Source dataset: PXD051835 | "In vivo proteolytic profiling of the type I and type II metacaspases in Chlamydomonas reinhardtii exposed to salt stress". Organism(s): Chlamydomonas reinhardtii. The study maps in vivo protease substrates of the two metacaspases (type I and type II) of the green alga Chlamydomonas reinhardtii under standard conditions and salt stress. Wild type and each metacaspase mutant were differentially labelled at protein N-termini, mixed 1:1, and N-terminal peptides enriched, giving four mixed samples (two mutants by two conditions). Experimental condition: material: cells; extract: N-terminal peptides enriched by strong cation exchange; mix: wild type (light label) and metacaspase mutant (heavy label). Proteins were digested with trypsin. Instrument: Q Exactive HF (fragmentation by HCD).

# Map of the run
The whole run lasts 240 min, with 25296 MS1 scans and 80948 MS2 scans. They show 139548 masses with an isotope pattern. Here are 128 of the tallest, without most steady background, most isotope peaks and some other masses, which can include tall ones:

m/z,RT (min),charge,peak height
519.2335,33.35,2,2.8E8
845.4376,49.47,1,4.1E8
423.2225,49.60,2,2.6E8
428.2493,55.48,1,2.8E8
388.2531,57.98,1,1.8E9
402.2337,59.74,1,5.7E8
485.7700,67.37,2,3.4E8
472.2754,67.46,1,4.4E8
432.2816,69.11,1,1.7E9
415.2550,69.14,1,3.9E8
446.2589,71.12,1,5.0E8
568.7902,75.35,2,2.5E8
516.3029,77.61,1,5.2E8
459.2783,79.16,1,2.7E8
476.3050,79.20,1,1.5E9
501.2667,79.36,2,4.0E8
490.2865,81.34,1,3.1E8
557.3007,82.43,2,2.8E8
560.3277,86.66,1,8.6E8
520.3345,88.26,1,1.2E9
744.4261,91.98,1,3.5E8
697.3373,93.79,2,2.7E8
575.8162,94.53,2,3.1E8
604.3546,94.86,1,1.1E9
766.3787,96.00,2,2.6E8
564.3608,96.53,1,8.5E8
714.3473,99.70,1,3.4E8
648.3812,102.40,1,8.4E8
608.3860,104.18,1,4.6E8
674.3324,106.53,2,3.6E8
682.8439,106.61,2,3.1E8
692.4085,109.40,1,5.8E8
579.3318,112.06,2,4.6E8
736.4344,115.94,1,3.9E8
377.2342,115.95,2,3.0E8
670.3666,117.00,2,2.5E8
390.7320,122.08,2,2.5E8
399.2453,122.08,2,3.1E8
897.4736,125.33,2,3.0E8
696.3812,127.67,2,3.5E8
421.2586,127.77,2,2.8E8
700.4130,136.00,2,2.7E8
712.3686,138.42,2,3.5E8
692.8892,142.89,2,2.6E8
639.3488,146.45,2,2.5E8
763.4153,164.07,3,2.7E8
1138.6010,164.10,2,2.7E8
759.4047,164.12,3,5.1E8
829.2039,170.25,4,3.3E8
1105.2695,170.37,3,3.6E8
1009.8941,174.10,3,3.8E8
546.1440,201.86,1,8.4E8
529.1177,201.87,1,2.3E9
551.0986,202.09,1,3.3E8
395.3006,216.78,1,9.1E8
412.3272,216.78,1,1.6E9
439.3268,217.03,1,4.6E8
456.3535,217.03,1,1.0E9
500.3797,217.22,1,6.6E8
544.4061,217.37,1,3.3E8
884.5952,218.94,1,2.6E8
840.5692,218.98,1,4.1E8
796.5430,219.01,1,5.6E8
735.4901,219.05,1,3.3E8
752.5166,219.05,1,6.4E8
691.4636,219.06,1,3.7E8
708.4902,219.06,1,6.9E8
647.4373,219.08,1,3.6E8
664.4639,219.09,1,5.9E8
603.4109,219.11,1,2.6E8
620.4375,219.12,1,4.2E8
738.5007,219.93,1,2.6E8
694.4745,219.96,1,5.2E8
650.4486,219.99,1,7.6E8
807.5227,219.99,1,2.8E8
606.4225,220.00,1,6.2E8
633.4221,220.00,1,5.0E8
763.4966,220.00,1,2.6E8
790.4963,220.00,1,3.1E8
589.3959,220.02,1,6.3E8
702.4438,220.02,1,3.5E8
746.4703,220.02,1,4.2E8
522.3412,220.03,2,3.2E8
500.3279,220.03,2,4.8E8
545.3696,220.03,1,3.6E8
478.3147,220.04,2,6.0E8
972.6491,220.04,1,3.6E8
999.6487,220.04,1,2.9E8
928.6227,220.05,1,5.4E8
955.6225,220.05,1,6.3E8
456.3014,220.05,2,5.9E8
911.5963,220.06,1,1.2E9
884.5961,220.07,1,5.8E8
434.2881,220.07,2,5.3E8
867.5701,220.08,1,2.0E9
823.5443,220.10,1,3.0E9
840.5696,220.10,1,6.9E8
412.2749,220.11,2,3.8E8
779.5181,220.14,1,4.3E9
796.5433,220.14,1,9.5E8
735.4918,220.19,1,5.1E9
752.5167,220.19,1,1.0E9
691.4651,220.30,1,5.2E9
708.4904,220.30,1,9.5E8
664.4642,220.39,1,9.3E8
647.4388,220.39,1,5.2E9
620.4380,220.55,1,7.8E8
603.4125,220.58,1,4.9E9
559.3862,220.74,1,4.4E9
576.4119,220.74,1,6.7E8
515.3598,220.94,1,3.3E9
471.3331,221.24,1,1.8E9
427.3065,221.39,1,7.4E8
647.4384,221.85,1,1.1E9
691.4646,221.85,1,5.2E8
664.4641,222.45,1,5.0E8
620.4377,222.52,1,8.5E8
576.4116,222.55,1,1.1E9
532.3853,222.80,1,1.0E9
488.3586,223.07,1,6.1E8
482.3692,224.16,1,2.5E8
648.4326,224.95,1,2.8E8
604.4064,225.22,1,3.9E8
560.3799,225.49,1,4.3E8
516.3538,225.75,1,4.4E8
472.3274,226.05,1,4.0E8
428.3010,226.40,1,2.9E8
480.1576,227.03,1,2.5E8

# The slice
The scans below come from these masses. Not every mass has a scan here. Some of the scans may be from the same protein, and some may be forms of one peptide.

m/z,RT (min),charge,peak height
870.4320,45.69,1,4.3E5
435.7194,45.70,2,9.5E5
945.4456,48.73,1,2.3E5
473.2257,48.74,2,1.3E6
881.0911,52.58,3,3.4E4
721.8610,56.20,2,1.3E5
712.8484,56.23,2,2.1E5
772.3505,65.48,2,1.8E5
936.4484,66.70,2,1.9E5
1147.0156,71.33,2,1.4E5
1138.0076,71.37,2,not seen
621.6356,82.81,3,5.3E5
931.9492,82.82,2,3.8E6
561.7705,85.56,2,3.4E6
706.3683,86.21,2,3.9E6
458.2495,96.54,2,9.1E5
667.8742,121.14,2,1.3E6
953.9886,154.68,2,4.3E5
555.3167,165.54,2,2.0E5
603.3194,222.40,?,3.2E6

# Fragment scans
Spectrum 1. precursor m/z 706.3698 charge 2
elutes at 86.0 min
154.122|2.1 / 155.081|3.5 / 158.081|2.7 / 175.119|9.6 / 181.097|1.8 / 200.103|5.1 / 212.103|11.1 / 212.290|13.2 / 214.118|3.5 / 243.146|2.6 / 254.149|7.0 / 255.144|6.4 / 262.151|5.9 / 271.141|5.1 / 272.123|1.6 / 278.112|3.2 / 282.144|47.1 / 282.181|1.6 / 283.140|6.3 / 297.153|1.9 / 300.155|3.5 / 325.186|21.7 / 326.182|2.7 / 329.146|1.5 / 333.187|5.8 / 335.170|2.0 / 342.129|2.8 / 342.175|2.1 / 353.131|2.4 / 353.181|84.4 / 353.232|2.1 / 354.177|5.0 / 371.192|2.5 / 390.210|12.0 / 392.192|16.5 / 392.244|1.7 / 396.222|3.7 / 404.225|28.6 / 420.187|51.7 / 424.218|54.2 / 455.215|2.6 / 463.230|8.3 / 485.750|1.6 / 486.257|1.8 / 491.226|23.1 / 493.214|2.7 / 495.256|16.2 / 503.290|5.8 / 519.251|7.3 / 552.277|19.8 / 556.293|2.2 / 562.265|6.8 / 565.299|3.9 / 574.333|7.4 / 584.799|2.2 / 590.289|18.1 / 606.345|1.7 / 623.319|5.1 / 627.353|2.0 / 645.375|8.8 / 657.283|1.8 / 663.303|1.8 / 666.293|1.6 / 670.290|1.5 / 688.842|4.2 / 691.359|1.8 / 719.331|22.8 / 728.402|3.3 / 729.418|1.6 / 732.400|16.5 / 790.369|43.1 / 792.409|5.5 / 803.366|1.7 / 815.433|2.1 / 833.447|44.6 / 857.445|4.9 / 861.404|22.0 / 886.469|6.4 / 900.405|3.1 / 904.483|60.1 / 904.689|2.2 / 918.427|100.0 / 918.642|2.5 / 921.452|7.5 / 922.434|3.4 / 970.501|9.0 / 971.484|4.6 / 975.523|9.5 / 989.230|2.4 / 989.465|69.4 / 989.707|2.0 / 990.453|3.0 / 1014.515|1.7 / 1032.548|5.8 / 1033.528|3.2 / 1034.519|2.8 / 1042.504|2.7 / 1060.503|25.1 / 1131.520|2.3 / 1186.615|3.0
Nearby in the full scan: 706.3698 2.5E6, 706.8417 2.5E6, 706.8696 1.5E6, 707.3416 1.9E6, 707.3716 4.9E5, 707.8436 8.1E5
Rank 1: QPGPGAATSAALGGTR - 99%
Fragment matches: 904.483 -> y10, 420.187 -> b5-NH3, 833.447 -> y9, 491.226 -> b6-NH3, 732.400 -> y8, 390.210 -> y4, 212.103 -> int(GPG), 175.119 -> y1, 975.523 -> y11, 645.375 -> y7, 574.333 -> y6, 562.265 -> b7-NH3, 886.469 -> y10-H2O, 255.144 -> a3, 283.140 -> b3, 1032.548 -> y12, 503.290 -> y5, 333.187 -> y3, 200.103 -> int(GAA), 565.299 -> y13²⁺, 1186.615 -> y14, 584.799 -> y14-H2O²⁺, 556.293 -> y13-H2O²⁺, 815.433 -> y9-H2O, 627.353 -> y7-H2O, 297.153 -> int(PGAA), 663.303 -> b8-NH3

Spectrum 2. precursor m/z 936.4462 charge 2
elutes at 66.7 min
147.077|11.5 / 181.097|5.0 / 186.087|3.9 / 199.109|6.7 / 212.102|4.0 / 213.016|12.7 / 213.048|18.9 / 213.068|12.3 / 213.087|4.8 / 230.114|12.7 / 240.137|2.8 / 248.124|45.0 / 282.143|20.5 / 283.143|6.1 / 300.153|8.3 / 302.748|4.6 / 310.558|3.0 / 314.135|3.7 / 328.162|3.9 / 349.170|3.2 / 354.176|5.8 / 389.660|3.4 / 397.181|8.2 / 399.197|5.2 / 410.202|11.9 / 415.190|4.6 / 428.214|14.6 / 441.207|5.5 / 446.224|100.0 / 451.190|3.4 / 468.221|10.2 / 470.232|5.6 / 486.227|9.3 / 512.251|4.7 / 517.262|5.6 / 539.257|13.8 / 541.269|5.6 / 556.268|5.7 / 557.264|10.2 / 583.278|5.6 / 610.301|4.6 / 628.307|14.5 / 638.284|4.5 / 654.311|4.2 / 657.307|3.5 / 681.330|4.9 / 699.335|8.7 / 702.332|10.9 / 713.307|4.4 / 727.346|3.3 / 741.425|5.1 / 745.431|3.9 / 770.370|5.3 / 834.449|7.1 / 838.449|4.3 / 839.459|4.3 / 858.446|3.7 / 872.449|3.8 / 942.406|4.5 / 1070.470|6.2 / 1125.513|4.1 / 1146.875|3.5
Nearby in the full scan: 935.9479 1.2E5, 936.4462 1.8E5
Rank 1: AASAGGAAAAAGDAGVGAGAPTTQ selected as M+1 - 99%
Fragment matches: 446.224 -> y4, 248.124 -> y2, 282.143 -> int(PTT-H2O), 428.214 -> y4-H2O, 628.307 -> b9, 539.257 -> b8-H2O, 230.114 -> b3, 147.077 -> y1, 702.332 -> y8, 468.221 -> b7-H2O, 557.264 -> b8, 486.227 -> b7, 699.335 -> b10, 300.153 -> int(PTT), 397.181 -> b6-H2O, 199.109 -> int(PT), 1070.470 -> b15, 283.143 -> b4-H2O, 556.268 -> y6-H2O, 517.262 -> y5, 770.370 -> b11, 181.097 -> int(PT-H2O), 681.330 -> b10-H2O, 610.301 -> b9-H2O, 415.190 -> b6, 212.102 -> b3-H2O, 186.087 -> int(AGG), 858.446 -> y10, 349.170 -> y3

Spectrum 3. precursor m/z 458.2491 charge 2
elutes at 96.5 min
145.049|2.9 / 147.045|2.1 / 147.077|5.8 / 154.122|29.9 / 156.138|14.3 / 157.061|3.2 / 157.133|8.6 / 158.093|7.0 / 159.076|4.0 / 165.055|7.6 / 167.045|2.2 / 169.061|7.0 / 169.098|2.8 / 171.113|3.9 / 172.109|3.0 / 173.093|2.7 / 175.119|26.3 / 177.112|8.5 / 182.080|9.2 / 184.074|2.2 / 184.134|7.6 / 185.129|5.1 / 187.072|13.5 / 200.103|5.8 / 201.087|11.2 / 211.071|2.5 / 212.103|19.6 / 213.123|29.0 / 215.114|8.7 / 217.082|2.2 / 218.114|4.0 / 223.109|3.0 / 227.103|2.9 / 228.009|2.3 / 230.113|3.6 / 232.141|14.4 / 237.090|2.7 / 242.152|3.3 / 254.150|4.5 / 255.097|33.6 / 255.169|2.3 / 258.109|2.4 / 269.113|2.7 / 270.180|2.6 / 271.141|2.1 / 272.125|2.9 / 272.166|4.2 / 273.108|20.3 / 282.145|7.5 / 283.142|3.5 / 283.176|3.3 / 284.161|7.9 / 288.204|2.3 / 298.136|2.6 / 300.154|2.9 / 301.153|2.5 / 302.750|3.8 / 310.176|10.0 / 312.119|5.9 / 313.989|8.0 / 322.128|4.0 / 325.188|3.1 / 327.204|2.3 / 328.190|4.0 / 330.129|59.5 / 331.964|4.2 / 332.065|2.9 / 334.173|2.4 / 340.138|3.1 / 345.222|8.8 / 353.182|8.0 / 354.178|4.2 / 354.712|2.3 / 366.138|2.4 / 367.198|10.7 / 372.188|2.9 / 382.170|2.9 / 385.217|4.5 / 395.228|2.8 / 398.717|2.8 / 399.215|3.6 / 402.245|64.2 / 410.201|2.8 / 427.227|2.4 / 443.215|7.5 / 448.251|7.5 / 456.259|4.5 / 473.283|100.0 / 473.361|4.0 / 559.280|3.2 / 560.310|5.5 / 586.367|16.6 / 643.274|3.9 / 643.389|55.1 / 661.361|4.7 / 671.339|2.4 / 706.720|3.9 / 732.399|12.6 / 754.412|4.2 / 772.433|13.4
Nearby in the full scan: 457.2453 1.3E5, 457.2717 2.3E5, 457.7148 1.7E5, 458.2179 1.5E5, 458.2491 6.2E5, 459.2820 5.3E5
Rank 1: [Acetyl]-TEGLAGLGR - 99%
Fragment matches: 473.283 -> y5, 402.245 -> y4, 330.129 -> b3, 643.389 -> y7, 255.097 -> b2-H2O, 175.119 -> y1, 273.108 -> b2, 586.367 -> y6, 232.141 -> y2, 187.072 -> int(EG), 772.433 -> y8, 345.222 -> y3, 215.114 -> y2-NH3, 157.133 -> int(LA-CO), 443.215 -> b4, 282.145 -> int(EGL-H2O), 158.093 -> y1-NH3, 169.061 -> int(EG-H2O), 312.119 -> b3-H2O, 185.129 -> int(LA), 385.217 -> y4-NH3, 456.259 -> y5-NH3, 159.076 -> int(EG-CO), 171.113 -> int(GL), 242.152 -> int(GLA), 300.154 -> int(EGL)

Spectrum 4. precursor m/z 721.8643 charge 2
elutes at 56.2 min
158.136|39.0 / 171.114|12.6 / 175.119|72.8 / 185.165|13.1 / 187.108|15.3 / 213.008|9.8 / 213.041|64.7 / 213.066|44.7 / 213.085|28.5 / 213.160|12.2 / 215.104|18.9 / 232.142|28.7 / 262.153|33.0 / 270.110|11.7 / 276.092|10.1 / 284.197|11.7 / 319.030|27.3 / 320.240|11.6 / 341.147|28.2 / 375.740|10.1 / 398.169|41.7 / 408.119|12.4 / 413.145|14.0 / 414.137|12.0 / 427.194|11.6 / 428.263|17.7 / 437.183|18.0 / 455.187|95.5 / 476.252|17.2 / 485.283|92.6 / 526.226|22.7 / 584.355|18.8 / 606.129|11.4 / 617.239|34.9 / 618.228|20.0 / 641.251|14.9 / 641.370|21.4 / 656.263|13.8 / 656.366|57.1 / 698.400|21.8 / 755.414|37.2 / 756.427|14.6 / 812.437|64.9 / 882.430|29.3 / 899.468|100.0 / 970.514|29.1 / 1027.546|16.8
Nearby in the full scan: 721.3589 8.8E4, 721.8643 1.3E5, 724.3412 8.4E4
Rank 1: QTGAGGASGGGGVGPVGR selected as M+1 - 98%
Fragment matches: 899.468 -> y11, 455.187 -> b6-NH3, 485.283 -> y5, 175.119 -> y1, 812.437 -> y10, 398.169 -> b5-NH3, 755.414 -> y9, 882.430 -> y11-NH3, 970.514 -> y12, 232.142 -> y2, 213.085 -> b2-NH3, 341.147 -> b4-NH3, 526.226 -> b7-NH3, 698.400 -> y8, 641.370 -> y7, 584.355 -> y6, 428.263 -> y4, 1027.546 -> y13, 270.110 -> b3-NH3

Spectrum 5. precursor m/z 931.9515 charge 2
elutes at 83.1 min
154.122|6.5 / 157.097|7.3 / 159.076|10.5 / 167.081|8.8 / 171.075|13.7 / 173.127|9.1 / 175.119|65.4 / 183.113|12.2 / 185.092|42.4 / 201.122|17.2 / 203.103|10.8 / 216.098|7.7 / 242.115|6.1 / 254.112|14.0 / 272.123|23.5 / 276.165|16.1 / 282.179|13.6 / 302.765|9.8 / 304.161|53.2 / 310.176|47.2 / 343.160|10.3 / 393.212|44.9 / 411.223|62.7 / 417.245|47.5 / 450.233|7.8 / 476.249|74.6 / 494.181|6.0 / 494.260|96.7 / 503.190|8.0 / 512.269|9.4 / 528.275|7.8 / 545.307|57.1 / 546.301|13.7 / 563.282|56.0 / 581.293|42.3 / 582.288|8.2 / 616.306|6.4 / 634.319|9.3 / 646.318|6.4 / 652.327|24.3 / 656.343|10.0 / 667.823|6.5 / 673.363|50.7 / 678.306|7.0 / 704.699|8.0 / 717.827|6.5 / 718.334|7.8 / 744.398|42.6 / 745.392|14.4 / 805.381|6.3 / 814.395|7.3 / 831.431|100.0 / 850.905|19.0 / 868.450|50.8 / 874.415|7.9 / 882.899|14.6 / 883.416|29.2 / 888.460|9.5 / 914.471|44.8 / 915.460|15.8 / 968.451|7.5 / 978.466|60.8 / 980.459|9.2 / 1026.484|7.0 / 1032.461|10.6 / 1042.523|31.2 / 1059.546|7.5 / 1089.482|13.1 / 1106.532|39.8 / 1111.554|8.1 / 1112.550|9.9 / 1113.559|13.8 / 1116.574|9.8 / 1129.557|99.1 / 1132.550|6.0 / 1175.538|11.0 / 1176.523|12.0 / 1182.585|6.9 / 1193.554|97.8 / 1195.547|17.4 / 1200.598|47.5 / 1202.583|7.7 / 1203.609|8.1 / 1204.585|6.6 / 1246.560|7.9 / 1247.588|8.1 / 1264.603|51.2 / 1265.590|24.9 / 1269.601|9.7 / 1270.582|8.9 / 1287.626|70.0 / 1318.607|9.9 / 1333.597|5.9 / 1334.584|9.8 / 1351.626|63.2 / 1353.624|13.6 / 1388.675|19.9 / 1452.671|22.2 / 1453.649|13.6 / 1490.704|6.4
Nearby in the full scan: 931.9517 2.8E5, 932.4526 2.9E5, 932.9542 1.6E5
Rank 1: [Gln->pyro-Glu]-QVVTTSASQM[Oxidation]SAQQLER - 99%
Fragment matches: 831.431 -> y7, 1129.557 -> y10-CH4SO, 1193.554 -> y10, 494.260 -> b5-H2O, 1287.626 -> y12-CH4SO, 175.119 -> y1, 1351.626 -> y12, 411.223 -> b4, 978.466 -> y8, 545.307 -> y4, 304.161 -> y2, 1264.603 -> y11, 673.363 -> y5, 417.245 -> y3, 1200.598 -> y11-CH4SO, 310.176 -> b3, 393.212 -> b4-H2O, 914.471 -> y8-CH4SO, 744.398 -> y6, 185.092 -> int(TT-H2O), 581.293 -> b6-H2O, 1106.532 -> y9, 1042.523 -> y9-CH4SO, 652.327 -> b7-H2O, 1452.671 -> y13, 1388.675 -> y13-CH4SO, 201.122 -> int(VT), 282.179 -> a3, 183.113 -> a2, 1176.523 -> y10-NH3, 1175.538 -> y10-H2O, 203.103 -> int(TT), 1032.461 -> b10, 159.076 -> int(SA), 656.343 -> y5-NH3, 1318.607 -> b13, 1334.584 -> y12-NH3, 512.269 -> b5, 173.127 -> int(VT-CO), 528.275 -> y4-NH3, 718.334 -> y13-NH3²⁺, 216.098 -> int(SQ), 814.395 -> y7-NH3, 717.827 -> y13-H2O²⁺

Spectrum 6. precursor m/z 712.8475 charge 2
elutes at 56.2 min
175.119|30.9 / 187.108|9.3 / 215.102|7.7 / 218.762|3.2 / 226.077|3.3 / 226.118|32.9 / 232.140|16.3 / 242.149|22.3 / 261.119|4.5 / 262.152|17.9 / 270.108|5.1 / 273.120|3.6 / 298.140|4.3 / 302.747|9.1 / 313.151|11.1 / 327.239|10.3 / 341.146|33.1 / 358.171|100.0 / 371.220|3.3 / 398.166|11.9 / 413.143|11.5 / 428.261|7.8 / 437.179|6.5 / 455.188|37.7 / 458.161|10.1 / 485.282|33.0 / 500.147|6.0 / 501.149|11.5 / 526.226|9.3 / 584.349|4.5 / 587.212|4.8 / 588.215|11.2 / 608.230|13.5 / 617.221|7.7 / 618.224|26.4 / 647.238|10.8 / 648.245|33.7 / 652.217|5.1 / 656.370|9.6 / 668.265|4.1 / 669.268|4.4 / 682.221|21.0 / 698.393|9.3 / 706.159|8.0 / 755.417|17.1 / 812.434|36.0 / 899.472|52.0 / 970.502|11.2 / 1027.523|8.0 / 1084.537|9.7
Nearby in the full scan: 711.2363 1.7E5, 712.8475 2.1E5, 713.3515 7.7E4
Rank 1: [Gln->pyro-Glu]-QTGAGGASGGGGVGPVGR - 99%
Fragment matches: 899.472 -> y11, 455.188 -> b6, 812.434 -> y10, 341.146 -> b4, 485.282 -> y5, 175.119 -> y1, 755.417 -> y9, 232.140 -> y2, 398.166 -> b5, 970.502 -> y12, 313.151 -> a4, 1084.537 -> y14, 526.226 -> b7, 698.393 -> y8, 1027.523 -> y13, 428.261 -> y4, 437.179 -> b6-H2O, 270.108 -> b3, 584.349 -> y6, 273.120 -> int(GGAS)

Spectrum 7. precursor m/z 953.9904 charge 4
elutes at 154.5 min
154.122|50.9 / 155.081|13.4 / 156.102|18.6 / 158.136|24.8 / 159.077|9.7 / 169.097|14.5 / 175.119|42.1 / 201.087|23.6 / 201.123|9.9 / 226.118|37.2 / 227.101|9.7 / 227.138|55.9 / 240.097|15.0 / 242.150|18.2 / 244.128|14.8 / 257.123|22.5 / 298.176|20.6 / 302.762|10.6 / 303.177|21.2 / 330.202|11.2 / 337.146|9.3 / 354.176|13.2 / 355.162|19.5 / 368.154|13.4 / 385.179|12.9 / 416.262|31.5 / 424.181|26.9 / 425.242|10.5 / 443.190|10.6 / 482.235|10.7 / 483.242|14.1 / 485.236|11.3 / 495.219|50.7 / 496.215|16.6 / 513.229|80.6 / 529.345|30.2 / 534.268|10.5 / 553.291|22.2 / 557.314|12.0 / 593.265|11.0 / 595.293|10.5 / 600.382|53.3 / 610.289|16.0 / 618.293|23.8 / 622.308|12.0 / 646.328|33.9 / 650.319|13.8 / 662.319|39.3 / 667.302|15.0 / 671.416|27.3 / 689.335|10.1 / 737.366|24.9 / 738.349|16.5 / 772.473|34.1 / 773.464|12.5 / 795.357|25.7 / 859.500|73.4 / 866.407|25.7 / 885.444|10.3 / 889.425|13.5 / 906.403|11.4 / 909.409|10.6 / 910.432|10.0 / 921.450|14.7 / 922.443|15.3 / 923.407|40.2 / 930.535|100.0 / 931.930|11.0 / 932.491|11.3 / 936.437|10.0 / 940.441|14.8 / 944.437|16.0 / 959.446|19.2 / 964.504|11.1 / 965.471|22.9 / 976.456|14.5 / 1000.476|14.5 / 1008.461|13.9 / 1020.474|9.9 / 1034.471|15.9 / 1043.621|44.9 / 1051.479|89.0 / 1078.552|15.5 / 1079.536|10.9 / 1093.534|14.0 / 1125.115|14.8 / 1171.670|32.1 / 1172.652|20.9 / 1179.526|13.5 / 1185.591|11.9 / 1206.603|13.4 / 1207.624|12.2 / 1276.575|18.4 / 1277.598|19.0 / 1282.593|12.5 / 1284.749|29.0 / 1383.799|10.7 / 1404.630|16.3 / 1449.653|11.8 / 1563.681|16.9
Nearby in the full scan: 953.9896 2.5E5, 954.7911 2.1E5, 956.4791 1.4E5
Rank 1: EASPGAPPSEQQQQQPQQQQQQVLQLASTAALLQR selected as M+1 - 85%
Fragment matches: 930.535 -> y9, 1051.479 -> b11, 513.229 -> b6, 859.500 -> y8, 600.382 -> y5, 495.219 -> b6-H2O, 1043.621 -> y10, 175.119 -> y1, 923.407 -> b10, 226.118 -> int(QP), 772.473 -> y7, 1171.670 -> y11, 416.262 -> y3, 529.345 -> y4, 1284.749 -> y12, 671.416 -> y6, 424.181 -> b5-H2O, 201.087 -> b2, 257.123 -> int(QQ), 303.177 -> y2, 242.150 -> int(LQ), 1563.681 -> b15, 738.349 -> int(PQQQQQ), 610.289 -> b7, 667.302 -> int(PPSEQQ), 244.128 -> int(TAA), 1125.115 -> y20²⁺, 169.097 -> int(AP), 1179.526 -> b12, 155.081 -> int(PG), 354.176 -> int(QQP), 485.236 -> a6, 482.235 -> int(QQQP), 159.077 -> int(AS)

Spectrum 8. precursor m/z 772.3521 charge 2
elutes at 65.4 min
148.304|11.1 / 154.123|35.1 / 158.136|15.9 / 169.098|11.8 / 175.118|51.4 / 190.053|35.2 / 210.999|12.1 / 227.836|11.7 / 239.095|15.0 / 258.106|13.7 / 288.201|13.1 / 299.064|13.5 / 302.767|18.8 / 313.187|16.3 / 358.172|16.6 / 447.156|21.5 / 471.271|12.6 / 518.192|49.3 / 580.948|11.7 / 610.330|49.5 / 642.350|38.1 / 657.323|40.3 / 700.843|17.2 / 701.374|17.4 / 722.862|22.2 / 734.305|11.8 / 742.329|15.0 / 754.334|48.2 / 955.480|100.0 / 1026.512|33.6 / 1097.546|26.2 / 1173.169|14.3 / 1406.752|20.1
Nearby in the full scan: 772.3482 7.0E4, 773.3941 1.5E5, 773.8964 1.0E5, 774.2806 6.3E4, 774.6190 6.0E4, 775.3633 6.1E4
Rank 1: [Acetyl]-M[Oxidation]EQAAPSEPQEIR - 95%
Fragment matches: 955.480 -> y8, 175.118 -> y1, 518.192 -> b4, 642.350 -> y5, 190.053 -> b1, 1026.512 -> y9, 1097.546 -> y10, 447.156 -> b3, 258.106 -> int(EQ), 288.201 -> y2, 169.098 -> int(AP)

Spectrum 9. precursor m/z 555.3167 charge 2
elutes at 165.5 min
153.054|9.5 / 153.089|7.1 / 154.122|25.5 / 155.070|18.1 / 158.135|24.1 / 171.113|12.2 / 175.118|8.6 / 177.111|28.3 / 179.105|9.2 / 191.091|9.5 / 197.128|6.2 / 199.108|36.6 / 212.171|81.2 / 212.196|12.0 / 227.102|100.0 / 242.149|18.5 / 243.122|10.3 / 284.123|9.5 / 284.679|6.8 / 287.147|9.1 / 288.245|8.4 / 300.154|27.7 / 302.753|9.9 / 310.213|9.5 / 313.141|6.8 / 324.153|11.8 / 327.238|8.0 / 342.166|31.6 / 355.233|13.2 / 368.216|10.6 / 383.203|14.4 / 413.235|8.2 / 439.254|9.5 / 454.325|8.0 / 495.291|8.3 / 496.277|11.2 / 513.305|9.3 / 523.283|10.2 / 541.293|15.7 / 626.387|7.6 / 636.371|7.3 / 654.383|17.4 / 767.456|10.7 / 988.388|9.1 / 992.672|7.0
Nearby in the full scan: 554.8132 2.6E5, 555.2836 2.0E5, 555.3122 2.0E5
Rank 1: LGELAGLLPEP selected as M+1 - 99%
Fragment matches: 227.102 -> y2-H2O, 342.166 -> y3, 300.154 -> b3, 242.149 -> int(LAG), 654.383 -> b7, 541.293 -> b6, 355.233 -> int(LAGL), 171.113 -> b2, 324.153 -> y3-H2O, 767.456 -> b8, 523.283 -> b6-H2O, 413.235 -> b4, 626.387 -> a7, 636.371 -> b7-H2O

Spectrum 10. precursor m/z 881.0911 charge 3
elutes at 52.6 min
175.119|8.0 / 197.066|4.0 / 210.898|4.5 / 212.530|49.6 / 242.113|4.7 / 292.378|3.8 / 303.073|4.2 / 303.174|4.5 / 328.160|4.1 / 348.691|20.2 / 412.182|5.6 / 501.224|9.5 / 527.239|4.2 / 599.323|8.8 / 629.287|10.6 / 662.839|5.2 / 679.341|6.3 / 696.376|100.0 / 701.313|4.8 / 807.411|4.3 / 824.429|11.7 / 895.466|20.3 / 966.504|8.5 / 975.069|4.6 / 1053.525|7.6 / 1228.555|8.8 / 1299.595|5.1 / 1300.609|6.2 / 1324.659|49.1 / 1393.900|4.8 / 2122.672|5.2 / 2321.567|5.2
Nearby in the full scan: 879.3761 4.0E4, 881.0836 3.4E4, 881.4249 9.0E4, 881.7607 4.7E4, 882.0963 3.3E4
Rank 1: ASAGGAGASAAAGSSATAPSSSAAQPPQAQR - 90%
Fragment matches: 696.376 -> y6, 1324.659 -> y13, 895.466 -> y8, 348.691 -> y6²⁺, 824.429 -> y7, 501.224 -> int(PSSSAA), 1228.555 -> b17-H2O, 599.323 -> y5, 966.504 -> y9, 175.119 -> y1, 1053.525 -> y10, 679.341 -> y6-NH3, 1300.609 -> b18-H2O 13C, 662.839 -> y13²⁺, 1299.595 -> b18-H2O, 701.313 -> b10, 303.174 -> y2, 807.411 -> y7-NH3, 328.160 -> int(QAQ)

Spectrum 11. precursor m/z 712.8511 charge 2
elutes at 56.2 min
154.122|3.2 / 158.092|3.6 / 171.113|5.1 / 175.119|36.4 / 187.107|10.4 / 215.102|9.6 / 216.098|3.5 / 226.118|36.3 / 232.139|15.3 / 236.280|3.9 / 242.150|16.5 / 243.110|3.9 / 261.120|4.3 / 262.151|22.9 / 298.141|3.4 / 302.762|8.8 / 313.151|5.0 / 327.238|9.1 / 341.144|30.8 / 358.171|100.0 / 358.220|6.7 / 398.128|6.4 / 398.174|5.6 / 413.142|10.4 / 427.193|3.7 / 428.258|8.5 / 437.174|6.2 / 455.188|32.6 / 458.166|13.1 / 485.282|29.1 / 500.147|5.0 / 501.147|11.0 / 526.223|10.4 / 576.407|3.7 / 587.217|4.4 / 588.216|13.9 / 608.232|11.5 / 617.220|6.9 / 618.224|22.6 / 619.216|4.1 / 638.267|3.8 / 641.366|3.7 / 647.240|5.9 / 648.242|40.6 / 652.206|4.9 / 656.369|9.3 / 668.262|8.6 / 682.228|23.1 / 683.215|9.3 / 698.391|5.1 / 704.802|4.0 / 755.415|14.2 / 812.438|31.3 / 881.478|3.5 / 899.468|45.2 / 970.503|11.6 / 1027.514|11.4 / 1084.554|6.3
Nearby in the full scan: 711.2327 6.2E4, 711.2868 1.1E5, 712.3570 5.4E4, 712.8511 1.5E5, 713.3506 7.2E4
Same precursor as scan 6 and at about the same time. Shared peaks include scan 6's y5, y8, y9, y10, y11, y12, y13 and y14.
Rank 1: [Gln->pyro-Glu]-QTGAGGASGGGGVGPVGR - 99%
Fragment matches: 899.468 -> y11, 175.119 -> y1, 455.188 -> b6, 812.438 -> y10, 341.144 -> b4, 485.282 -> y5, 232.139 -> y2, 755.415 -> y9, 970.503 -> y12, 1027.514 -> y13, 526.223 -> b7, 428.258 -> y4, 1084.554 -> y14, 437.174 -> b6-H2O, 398.174 -> b5, 698.391 -> y8, 313.151 -> a4, 243.110 -> int(GAGG), 427.193 -> a6, 641.366 -> y7, 158.092 -> y1-NH3, 216.098 -> int(GAS)

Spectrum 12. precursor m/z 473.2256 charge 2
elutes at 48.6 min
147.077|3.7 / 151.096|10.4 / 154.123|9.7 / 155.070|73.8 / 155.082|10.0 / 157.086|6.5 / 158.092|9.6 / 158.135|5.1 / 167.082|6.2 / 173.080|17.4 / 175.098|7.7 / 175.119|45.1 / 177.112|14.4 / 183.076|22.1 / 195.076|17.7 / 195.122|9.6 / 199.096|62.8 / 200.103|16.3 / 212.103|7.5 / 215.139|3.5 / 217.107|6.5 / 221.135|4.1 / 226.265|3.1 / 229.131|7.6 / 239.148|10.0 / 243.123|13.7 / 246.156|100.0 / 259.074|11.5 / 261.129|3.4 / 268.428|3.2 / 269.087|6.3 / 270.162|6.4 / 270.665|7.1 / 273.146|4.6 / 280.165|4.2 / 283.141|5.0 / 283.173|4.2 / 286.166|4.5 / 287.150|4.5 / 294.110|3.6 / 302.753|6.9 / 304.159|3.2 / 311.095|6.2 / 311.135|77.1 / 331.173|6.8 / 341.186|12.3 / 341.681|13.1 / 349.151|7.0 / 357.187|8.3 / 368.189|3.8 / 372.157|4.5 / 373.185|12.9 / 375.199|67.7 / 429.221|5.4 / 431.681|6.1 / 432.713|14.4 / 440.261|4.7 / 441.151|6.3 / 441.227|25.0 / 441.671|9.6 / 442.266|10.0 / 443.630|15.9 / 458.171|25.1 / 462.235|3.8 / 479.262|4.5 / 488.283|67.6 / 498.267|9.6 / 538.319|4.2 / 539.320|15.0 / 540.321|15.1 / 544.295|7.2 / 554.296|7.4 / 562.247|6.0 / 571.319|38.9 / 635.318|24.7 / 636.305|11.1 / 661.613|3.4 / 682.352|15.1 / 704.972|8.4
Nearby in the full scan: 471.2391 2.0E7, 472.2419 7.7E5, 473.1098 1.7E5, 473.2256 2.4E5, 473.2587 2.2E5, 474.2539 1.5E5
Rank 1: [Gln->pyro-Glu]-QAQM[Oxidation]LEAR - 99%
Fragment matches: 246.156 -> y2, 311.135 -> b3, 375.199 -> y3, 488.283 -> y4, 175.119 -> y1, 571.319 -> y5-CH4SO, 458.171 -> b4, 441.227 -> prec-CH4SO²⁺, 635.318 -> y5, 183.076 -> b2, 200.103 -> int(AQ), 373.185 -> y6-H2O²⁺, 155.082 -> a2, 158.092 -> y1-NH3, 357.187 -> y3-H2O, 229.131 -> y2-NH3, 283.141 -> a3, 294.110 -> b3-NH3, 261.129 -> int(M[Oxidation]L)

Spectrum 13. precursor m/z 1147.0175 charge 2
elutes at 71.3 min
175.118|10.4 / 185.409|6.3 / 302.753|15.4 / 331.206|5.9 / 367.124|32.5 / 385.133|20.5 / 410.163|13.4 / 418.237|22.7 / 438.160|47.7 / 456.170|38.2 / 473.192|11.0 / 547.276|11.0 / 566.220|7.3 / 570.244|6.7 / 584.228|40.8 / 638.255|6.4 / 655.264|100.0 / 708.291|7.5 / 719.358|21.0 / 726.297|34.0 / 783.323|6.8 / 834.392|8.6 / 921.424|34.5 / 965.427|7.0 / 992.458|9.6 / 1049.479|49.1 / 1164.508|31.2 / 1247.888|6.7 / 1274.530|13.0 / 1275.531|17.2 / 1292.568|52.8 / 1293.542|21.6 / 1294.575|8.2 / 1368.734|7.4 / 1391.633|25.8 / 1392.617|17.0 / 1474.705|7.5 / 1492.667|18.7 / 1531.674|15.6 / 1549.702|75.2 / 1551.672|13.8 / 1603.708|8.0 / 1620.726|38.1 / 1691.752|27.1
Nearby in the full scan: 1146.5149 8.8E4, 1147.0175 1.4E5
Rank 1: QADSAQAAGTVQDGASDTAESGVR selected as M+1 - 90%; or Q[Deamidated]ADSAQAAGTVQDGASDTAESGVR - 5%
Fragment matches, assuming the first: 655.264 -> b7-NH3, 1549.702 -> y16, 1292.568 -> y13, 1049.479 -> y11, 584.228 -> b6-NH3, 456.170 -> b5-NH3, 1620.726 -> y17, 921.424 -> y9, 726.297 -> b8-NH3, 1164.508 -> y12, 1691.752 -> y18, 1391.633 -> y14, 418.237 -> y4, 719.358 -> y7, 385.133 -> b4-NH3, 1492.667 -> y15, 1275.531 -> y13-NH3, 1531.674 -> y16-H2O, 1274.530 -> y13-H2O, 547.276 -> y5, 473.192 -> b5, 175.118 -> y1, 992.458 -> y10, 834.392 -> y8, 1603.708 -> y17-NH3, 783.323 -> b9-NH3, 331.206 -> y3

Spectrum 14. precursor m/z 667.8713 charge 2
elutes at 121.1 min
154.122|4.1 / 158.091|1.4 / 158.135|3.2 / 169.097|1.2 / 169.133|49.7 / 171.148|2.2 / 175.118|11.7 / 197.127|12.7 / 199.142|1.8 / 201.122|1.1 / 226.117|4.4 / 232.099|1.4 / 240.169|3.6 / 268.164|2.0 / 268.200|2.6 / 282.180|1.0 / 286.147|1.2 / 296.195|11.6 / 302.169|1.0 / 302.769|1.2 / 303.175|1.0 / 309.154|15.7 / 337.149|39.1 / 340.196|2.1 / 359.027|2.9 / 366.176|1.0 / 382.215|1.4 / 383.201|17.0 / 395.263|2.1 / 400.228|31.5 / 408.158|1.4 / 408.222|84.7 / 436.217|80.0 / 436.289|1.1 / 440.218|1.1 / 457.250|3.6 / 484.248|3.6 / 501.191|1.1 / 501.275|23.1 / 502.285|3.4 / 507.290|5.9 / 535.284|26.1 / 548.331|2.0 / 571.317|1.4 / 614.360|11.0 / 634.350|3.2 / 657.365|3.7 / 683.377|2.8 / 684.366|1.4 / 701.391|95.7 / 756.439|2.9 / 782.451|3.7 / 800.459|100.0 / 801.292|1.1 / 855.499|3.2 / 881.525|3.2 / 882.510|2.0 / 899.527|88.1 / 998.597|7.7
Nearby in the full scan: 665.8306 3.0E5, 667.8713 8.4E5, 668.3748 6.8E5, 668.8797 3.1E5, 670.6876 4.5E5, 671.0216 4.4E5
Rank 1: [Gln->pyro-Glu]-QGAPVVVSLTPQR - 99%
Fragment matches: 800.459 -> y7, 701.391 -> y6, 899.527 -> y8, 408.222 -> a5, 436.217 -> b5, 169.133 -> int(PV-CO), 337.149 -> b4, 400.228 -> y3, 535.284 -> b6, 501.275 -> y4, 383.201 -> y3-NH3, 309.154 -> a4, 197.127 -> int(PV), 175.118 -> y1, 296.195 -> int(PVV), 614.360 -> y5, 998.597 -> y9, 507.290 -> a6, 226.117 -> int(PQ), 782.451 -> y7-H2O, 484.248 -> y4-NH3, 881.525 -> y8-H2O, 634.350 -> b7, 683.377 -> y6-H2O, 171.148 -> int(VV-CO), 395.263 -> int(PVVV), 548.331 -> y10²⁺, 268.164 -> int(APV), 199.142 -> int(VV), 684.366 -> y6-NH3, 158.091 -> y1-NH3, 382.215 -> y3-H2O, 286.147 -> y2-NH3, 169.097 -> int(AP), 201.122 -> int(SL), 303.175 -> y2, 302.169 -> int(SLT)

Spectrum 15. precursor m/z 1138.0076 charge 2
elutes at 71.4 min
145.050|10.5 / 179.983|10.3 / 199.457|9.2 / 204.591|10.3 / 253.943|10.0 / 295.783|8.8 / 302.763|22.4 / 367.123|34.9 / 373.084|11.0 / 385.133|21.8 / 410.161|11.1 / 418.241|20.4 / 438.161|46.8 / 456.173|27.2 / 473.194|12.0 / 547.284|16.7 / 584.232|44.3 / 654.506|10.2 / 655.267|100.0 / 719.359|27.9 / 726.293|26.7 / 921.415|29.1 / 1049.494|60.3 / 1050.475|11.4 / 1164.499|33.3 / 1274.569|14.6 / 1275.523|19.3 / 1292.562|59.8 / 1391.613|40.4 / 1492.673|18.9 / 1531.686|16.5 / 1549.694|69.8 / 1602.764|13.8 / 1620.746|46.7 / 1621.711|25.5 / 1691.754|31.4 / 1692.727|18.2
Rank 1: [Gln->pyro-Glu]-QADSAQAAGTVQDGASDTAESGVR - 99%
Fragment matches: 655.267 -> b7, 1549.694 -> y16, 1049.494 -> y11, 1292.562 -> y13, 438.161 -> b5-H2O, 1620.746 -> y17, 584.232 -> b6, 1391.613 -> y14, 367.123 -> b4-H2O, 1164.499 -> y12, 1691.754 -> y18, 921.415 -> y9, 719.359 -> y7, 456.173 -> b5, 726.293 -> b8, 385.133 -> b4, 418.241 -> y4, 1275.523 -> y13-NH3, 1492.673 -> y15, 547.284 -> y5, 1531.686 -> y16-H2O, 1274.569 -> y13-H2O, 1602.764 -> y17-H2O

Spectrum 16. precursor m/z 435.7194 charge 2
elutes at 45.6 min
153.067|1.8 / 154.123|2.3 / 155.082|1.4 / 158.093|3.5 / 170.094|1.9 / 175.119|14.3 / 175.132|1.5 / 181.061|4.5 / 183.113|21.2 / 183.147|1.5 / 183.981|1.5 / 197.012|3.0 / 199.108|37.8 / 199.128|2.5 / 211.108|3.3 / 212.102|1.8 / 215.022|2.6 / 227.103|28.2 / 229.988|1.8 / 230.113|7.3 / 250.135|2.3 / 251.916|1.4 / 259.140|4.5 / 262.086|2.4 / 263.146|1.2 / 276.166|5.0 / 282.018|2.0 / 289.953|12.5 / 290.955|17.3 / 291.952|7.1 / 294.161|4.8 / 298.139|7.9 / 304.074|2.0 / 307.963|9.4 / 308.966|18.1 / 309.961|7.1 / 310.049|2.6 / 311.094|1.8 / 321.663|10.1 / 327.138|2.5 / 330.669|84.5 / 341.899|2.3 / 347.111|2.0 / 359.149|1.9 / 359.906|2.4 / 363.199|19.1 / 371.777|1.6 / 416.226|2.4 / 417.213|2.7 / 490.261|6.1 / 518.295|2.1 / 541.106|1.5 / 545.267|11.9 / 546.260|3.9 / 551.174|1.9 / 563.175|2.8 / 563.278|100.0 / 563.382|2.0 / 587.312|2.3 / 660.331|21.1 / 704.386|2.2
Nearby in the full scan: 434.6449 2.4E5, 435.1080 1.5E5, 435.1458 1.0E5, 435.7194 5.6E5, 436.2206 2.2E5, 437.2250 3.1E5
Rank 1: [Gln->pyro-Glu]-QVPEASTR - 95%
Fragment matches: 563.278 -> y5, 330.669 -> y6²⁺, 199.108 -> int(PE-CO), 227.103 -> int(PE), 183.113 -> a2, 660.331 -> y6, 363.199 -> y3, 175.119 -> y1, 545.267 -> y5-H2O, 321.663 -> y6-H2O²⁺, 298.139 -> int(PEA), 276.166 -> y2, 259.140 -> y2-NH3, 158.093 -> y1-NH3, 211.108 -> b2, 417.213 -> y4-NH3, 416.226 -> y4-H2O

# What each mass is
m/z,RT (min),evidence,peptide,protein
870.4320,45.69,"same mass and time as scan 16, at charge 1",[Gln->pyro-Glu]-QVPEASTR,starch synthase (A0A2K3DPQ2)
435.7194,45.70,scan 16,[Gln->pyro-Glu]-QVPEASTR,starch synthase (A0A2K3DPQ2)
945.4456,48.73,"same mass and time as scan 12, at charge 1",[Gln->pyro-Glu]-QAQM[Oxidation]LEAR,starch synthase (A0A2K3DPQ2)
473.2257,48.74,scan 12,[Gln->pyro-Glu]-QAQM[Oxidation]LEAR,starch synthase (A0A2K3DPQ2)
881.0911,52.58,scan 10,ASAGGAGASAAAGSSATAPSSSAAQPPQAQR,RING-type domain-containing protein (A0A2K3D986)
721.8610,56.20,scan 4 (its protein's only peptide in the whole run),QTGAGGASGGGGVGPVGR selected as M+1,Biogenesis of lysosome-related organelles complex 1 subunit 1 (A0A2K3E616) (rests on one peptide)
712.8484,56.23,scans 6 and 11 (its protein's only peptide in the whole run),[Gln->pyro-Glu]-QTGAGGASGGGGVGPVGR,Biogenesis of lysosome-related organelles complex 1 subunit 1 (A0A2K3E616) (rests on one peptide)
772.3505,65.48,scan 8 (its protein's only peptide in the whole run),[Acetyl]-M[Oxidation]EQAAPSEPQEIR,phytol kinase (A0A2K3CRN4) (rests on one peptide)
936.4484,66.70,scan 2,AASAGGAAAAAGDAGVGAGAPTTQ selected as M+1,RING-type domain-containing protein (A0A2K3D986)
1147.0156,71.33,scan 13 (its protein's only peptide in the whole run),QADSAQAAGTVQDGASDTAESGVR selected as M+1,Uncharacterized protein (A0A2K3DAE2) (rests on one peptide)
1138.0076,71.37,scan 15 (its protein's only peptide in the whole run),[Gln->pyro-Glu]-QADSAQAAGTVQDGASDTAESGVR,Uncharacterized protein (A0A2K3DAE2) (rests on one peptide)
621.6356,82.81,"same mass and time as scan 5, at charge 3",[Gln->pyro-Glu]-QVVTTSASQM[Oxidation]SAQQLER,starch synthase (A0A2K3DPQ2)
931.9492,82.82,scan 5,[Gln->pyro-Glu]-QVVTTSASQM[Oxidation]SAQQLER,starch synthase (A0A2K3DPQ2)
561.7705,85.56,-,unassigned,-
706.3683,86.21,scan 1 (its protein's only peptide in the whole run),QPGPGAATSAALGGTR,ENTH domain-containing protein (A0A2K3DEC1) (rests on one peptide)
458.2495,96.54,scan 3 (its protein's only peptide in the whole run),[Acetyl]-TEGLAGLGR,Myosin motor domain-containing protein (A0A2K3DG07) (rests on one peptide)
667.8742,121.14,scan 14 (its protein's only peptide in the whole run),[Gln->pyro-Glu]-QGAPVVVSLTPQR,Nas2 N-terminal domain-containing protein (A0A2K3DUP6) (rests on one peptide)
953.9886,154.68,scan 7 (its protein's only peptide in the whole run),EASPGAPPSEQQQQQPQQQQQQVLQLASTAALLQR selected as M+1,Nas2 N-terminal domain-containing protein (A0A2K3DUP6) (rests on one peptide)
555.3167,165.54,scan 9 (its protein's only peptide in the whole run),LGELAGLLPEP selected as M+1,Inositol-pentakisphosphate 2-kinase (A0A2K3DUX1) (rests on one peptide)
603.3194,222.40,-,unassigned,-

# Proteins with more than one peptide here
- Scans 2 and 10: 2 peptides of RING-type domain-containing protein (CHLRE_10g422050v5, A0A2K3D986). These scans cover residues 588-618 and 1101-1124 of its 1124 residues.
- Scans 5, 12 and 16: 3 peptides of starch synthase (CHLRE_06g282000v5, A0A2K3DPQ2). These scans cover residues 79-95, 231-238 and 267-274 of its 1255 residues.
- Scans 7 and 14: 2 peptides of Nas2 N-terminal domain-containing protein (CHLRE_04g226950v5, A0A2K3DUP6). These scans cover residues 193-227 and 247-259 of its 273 residues.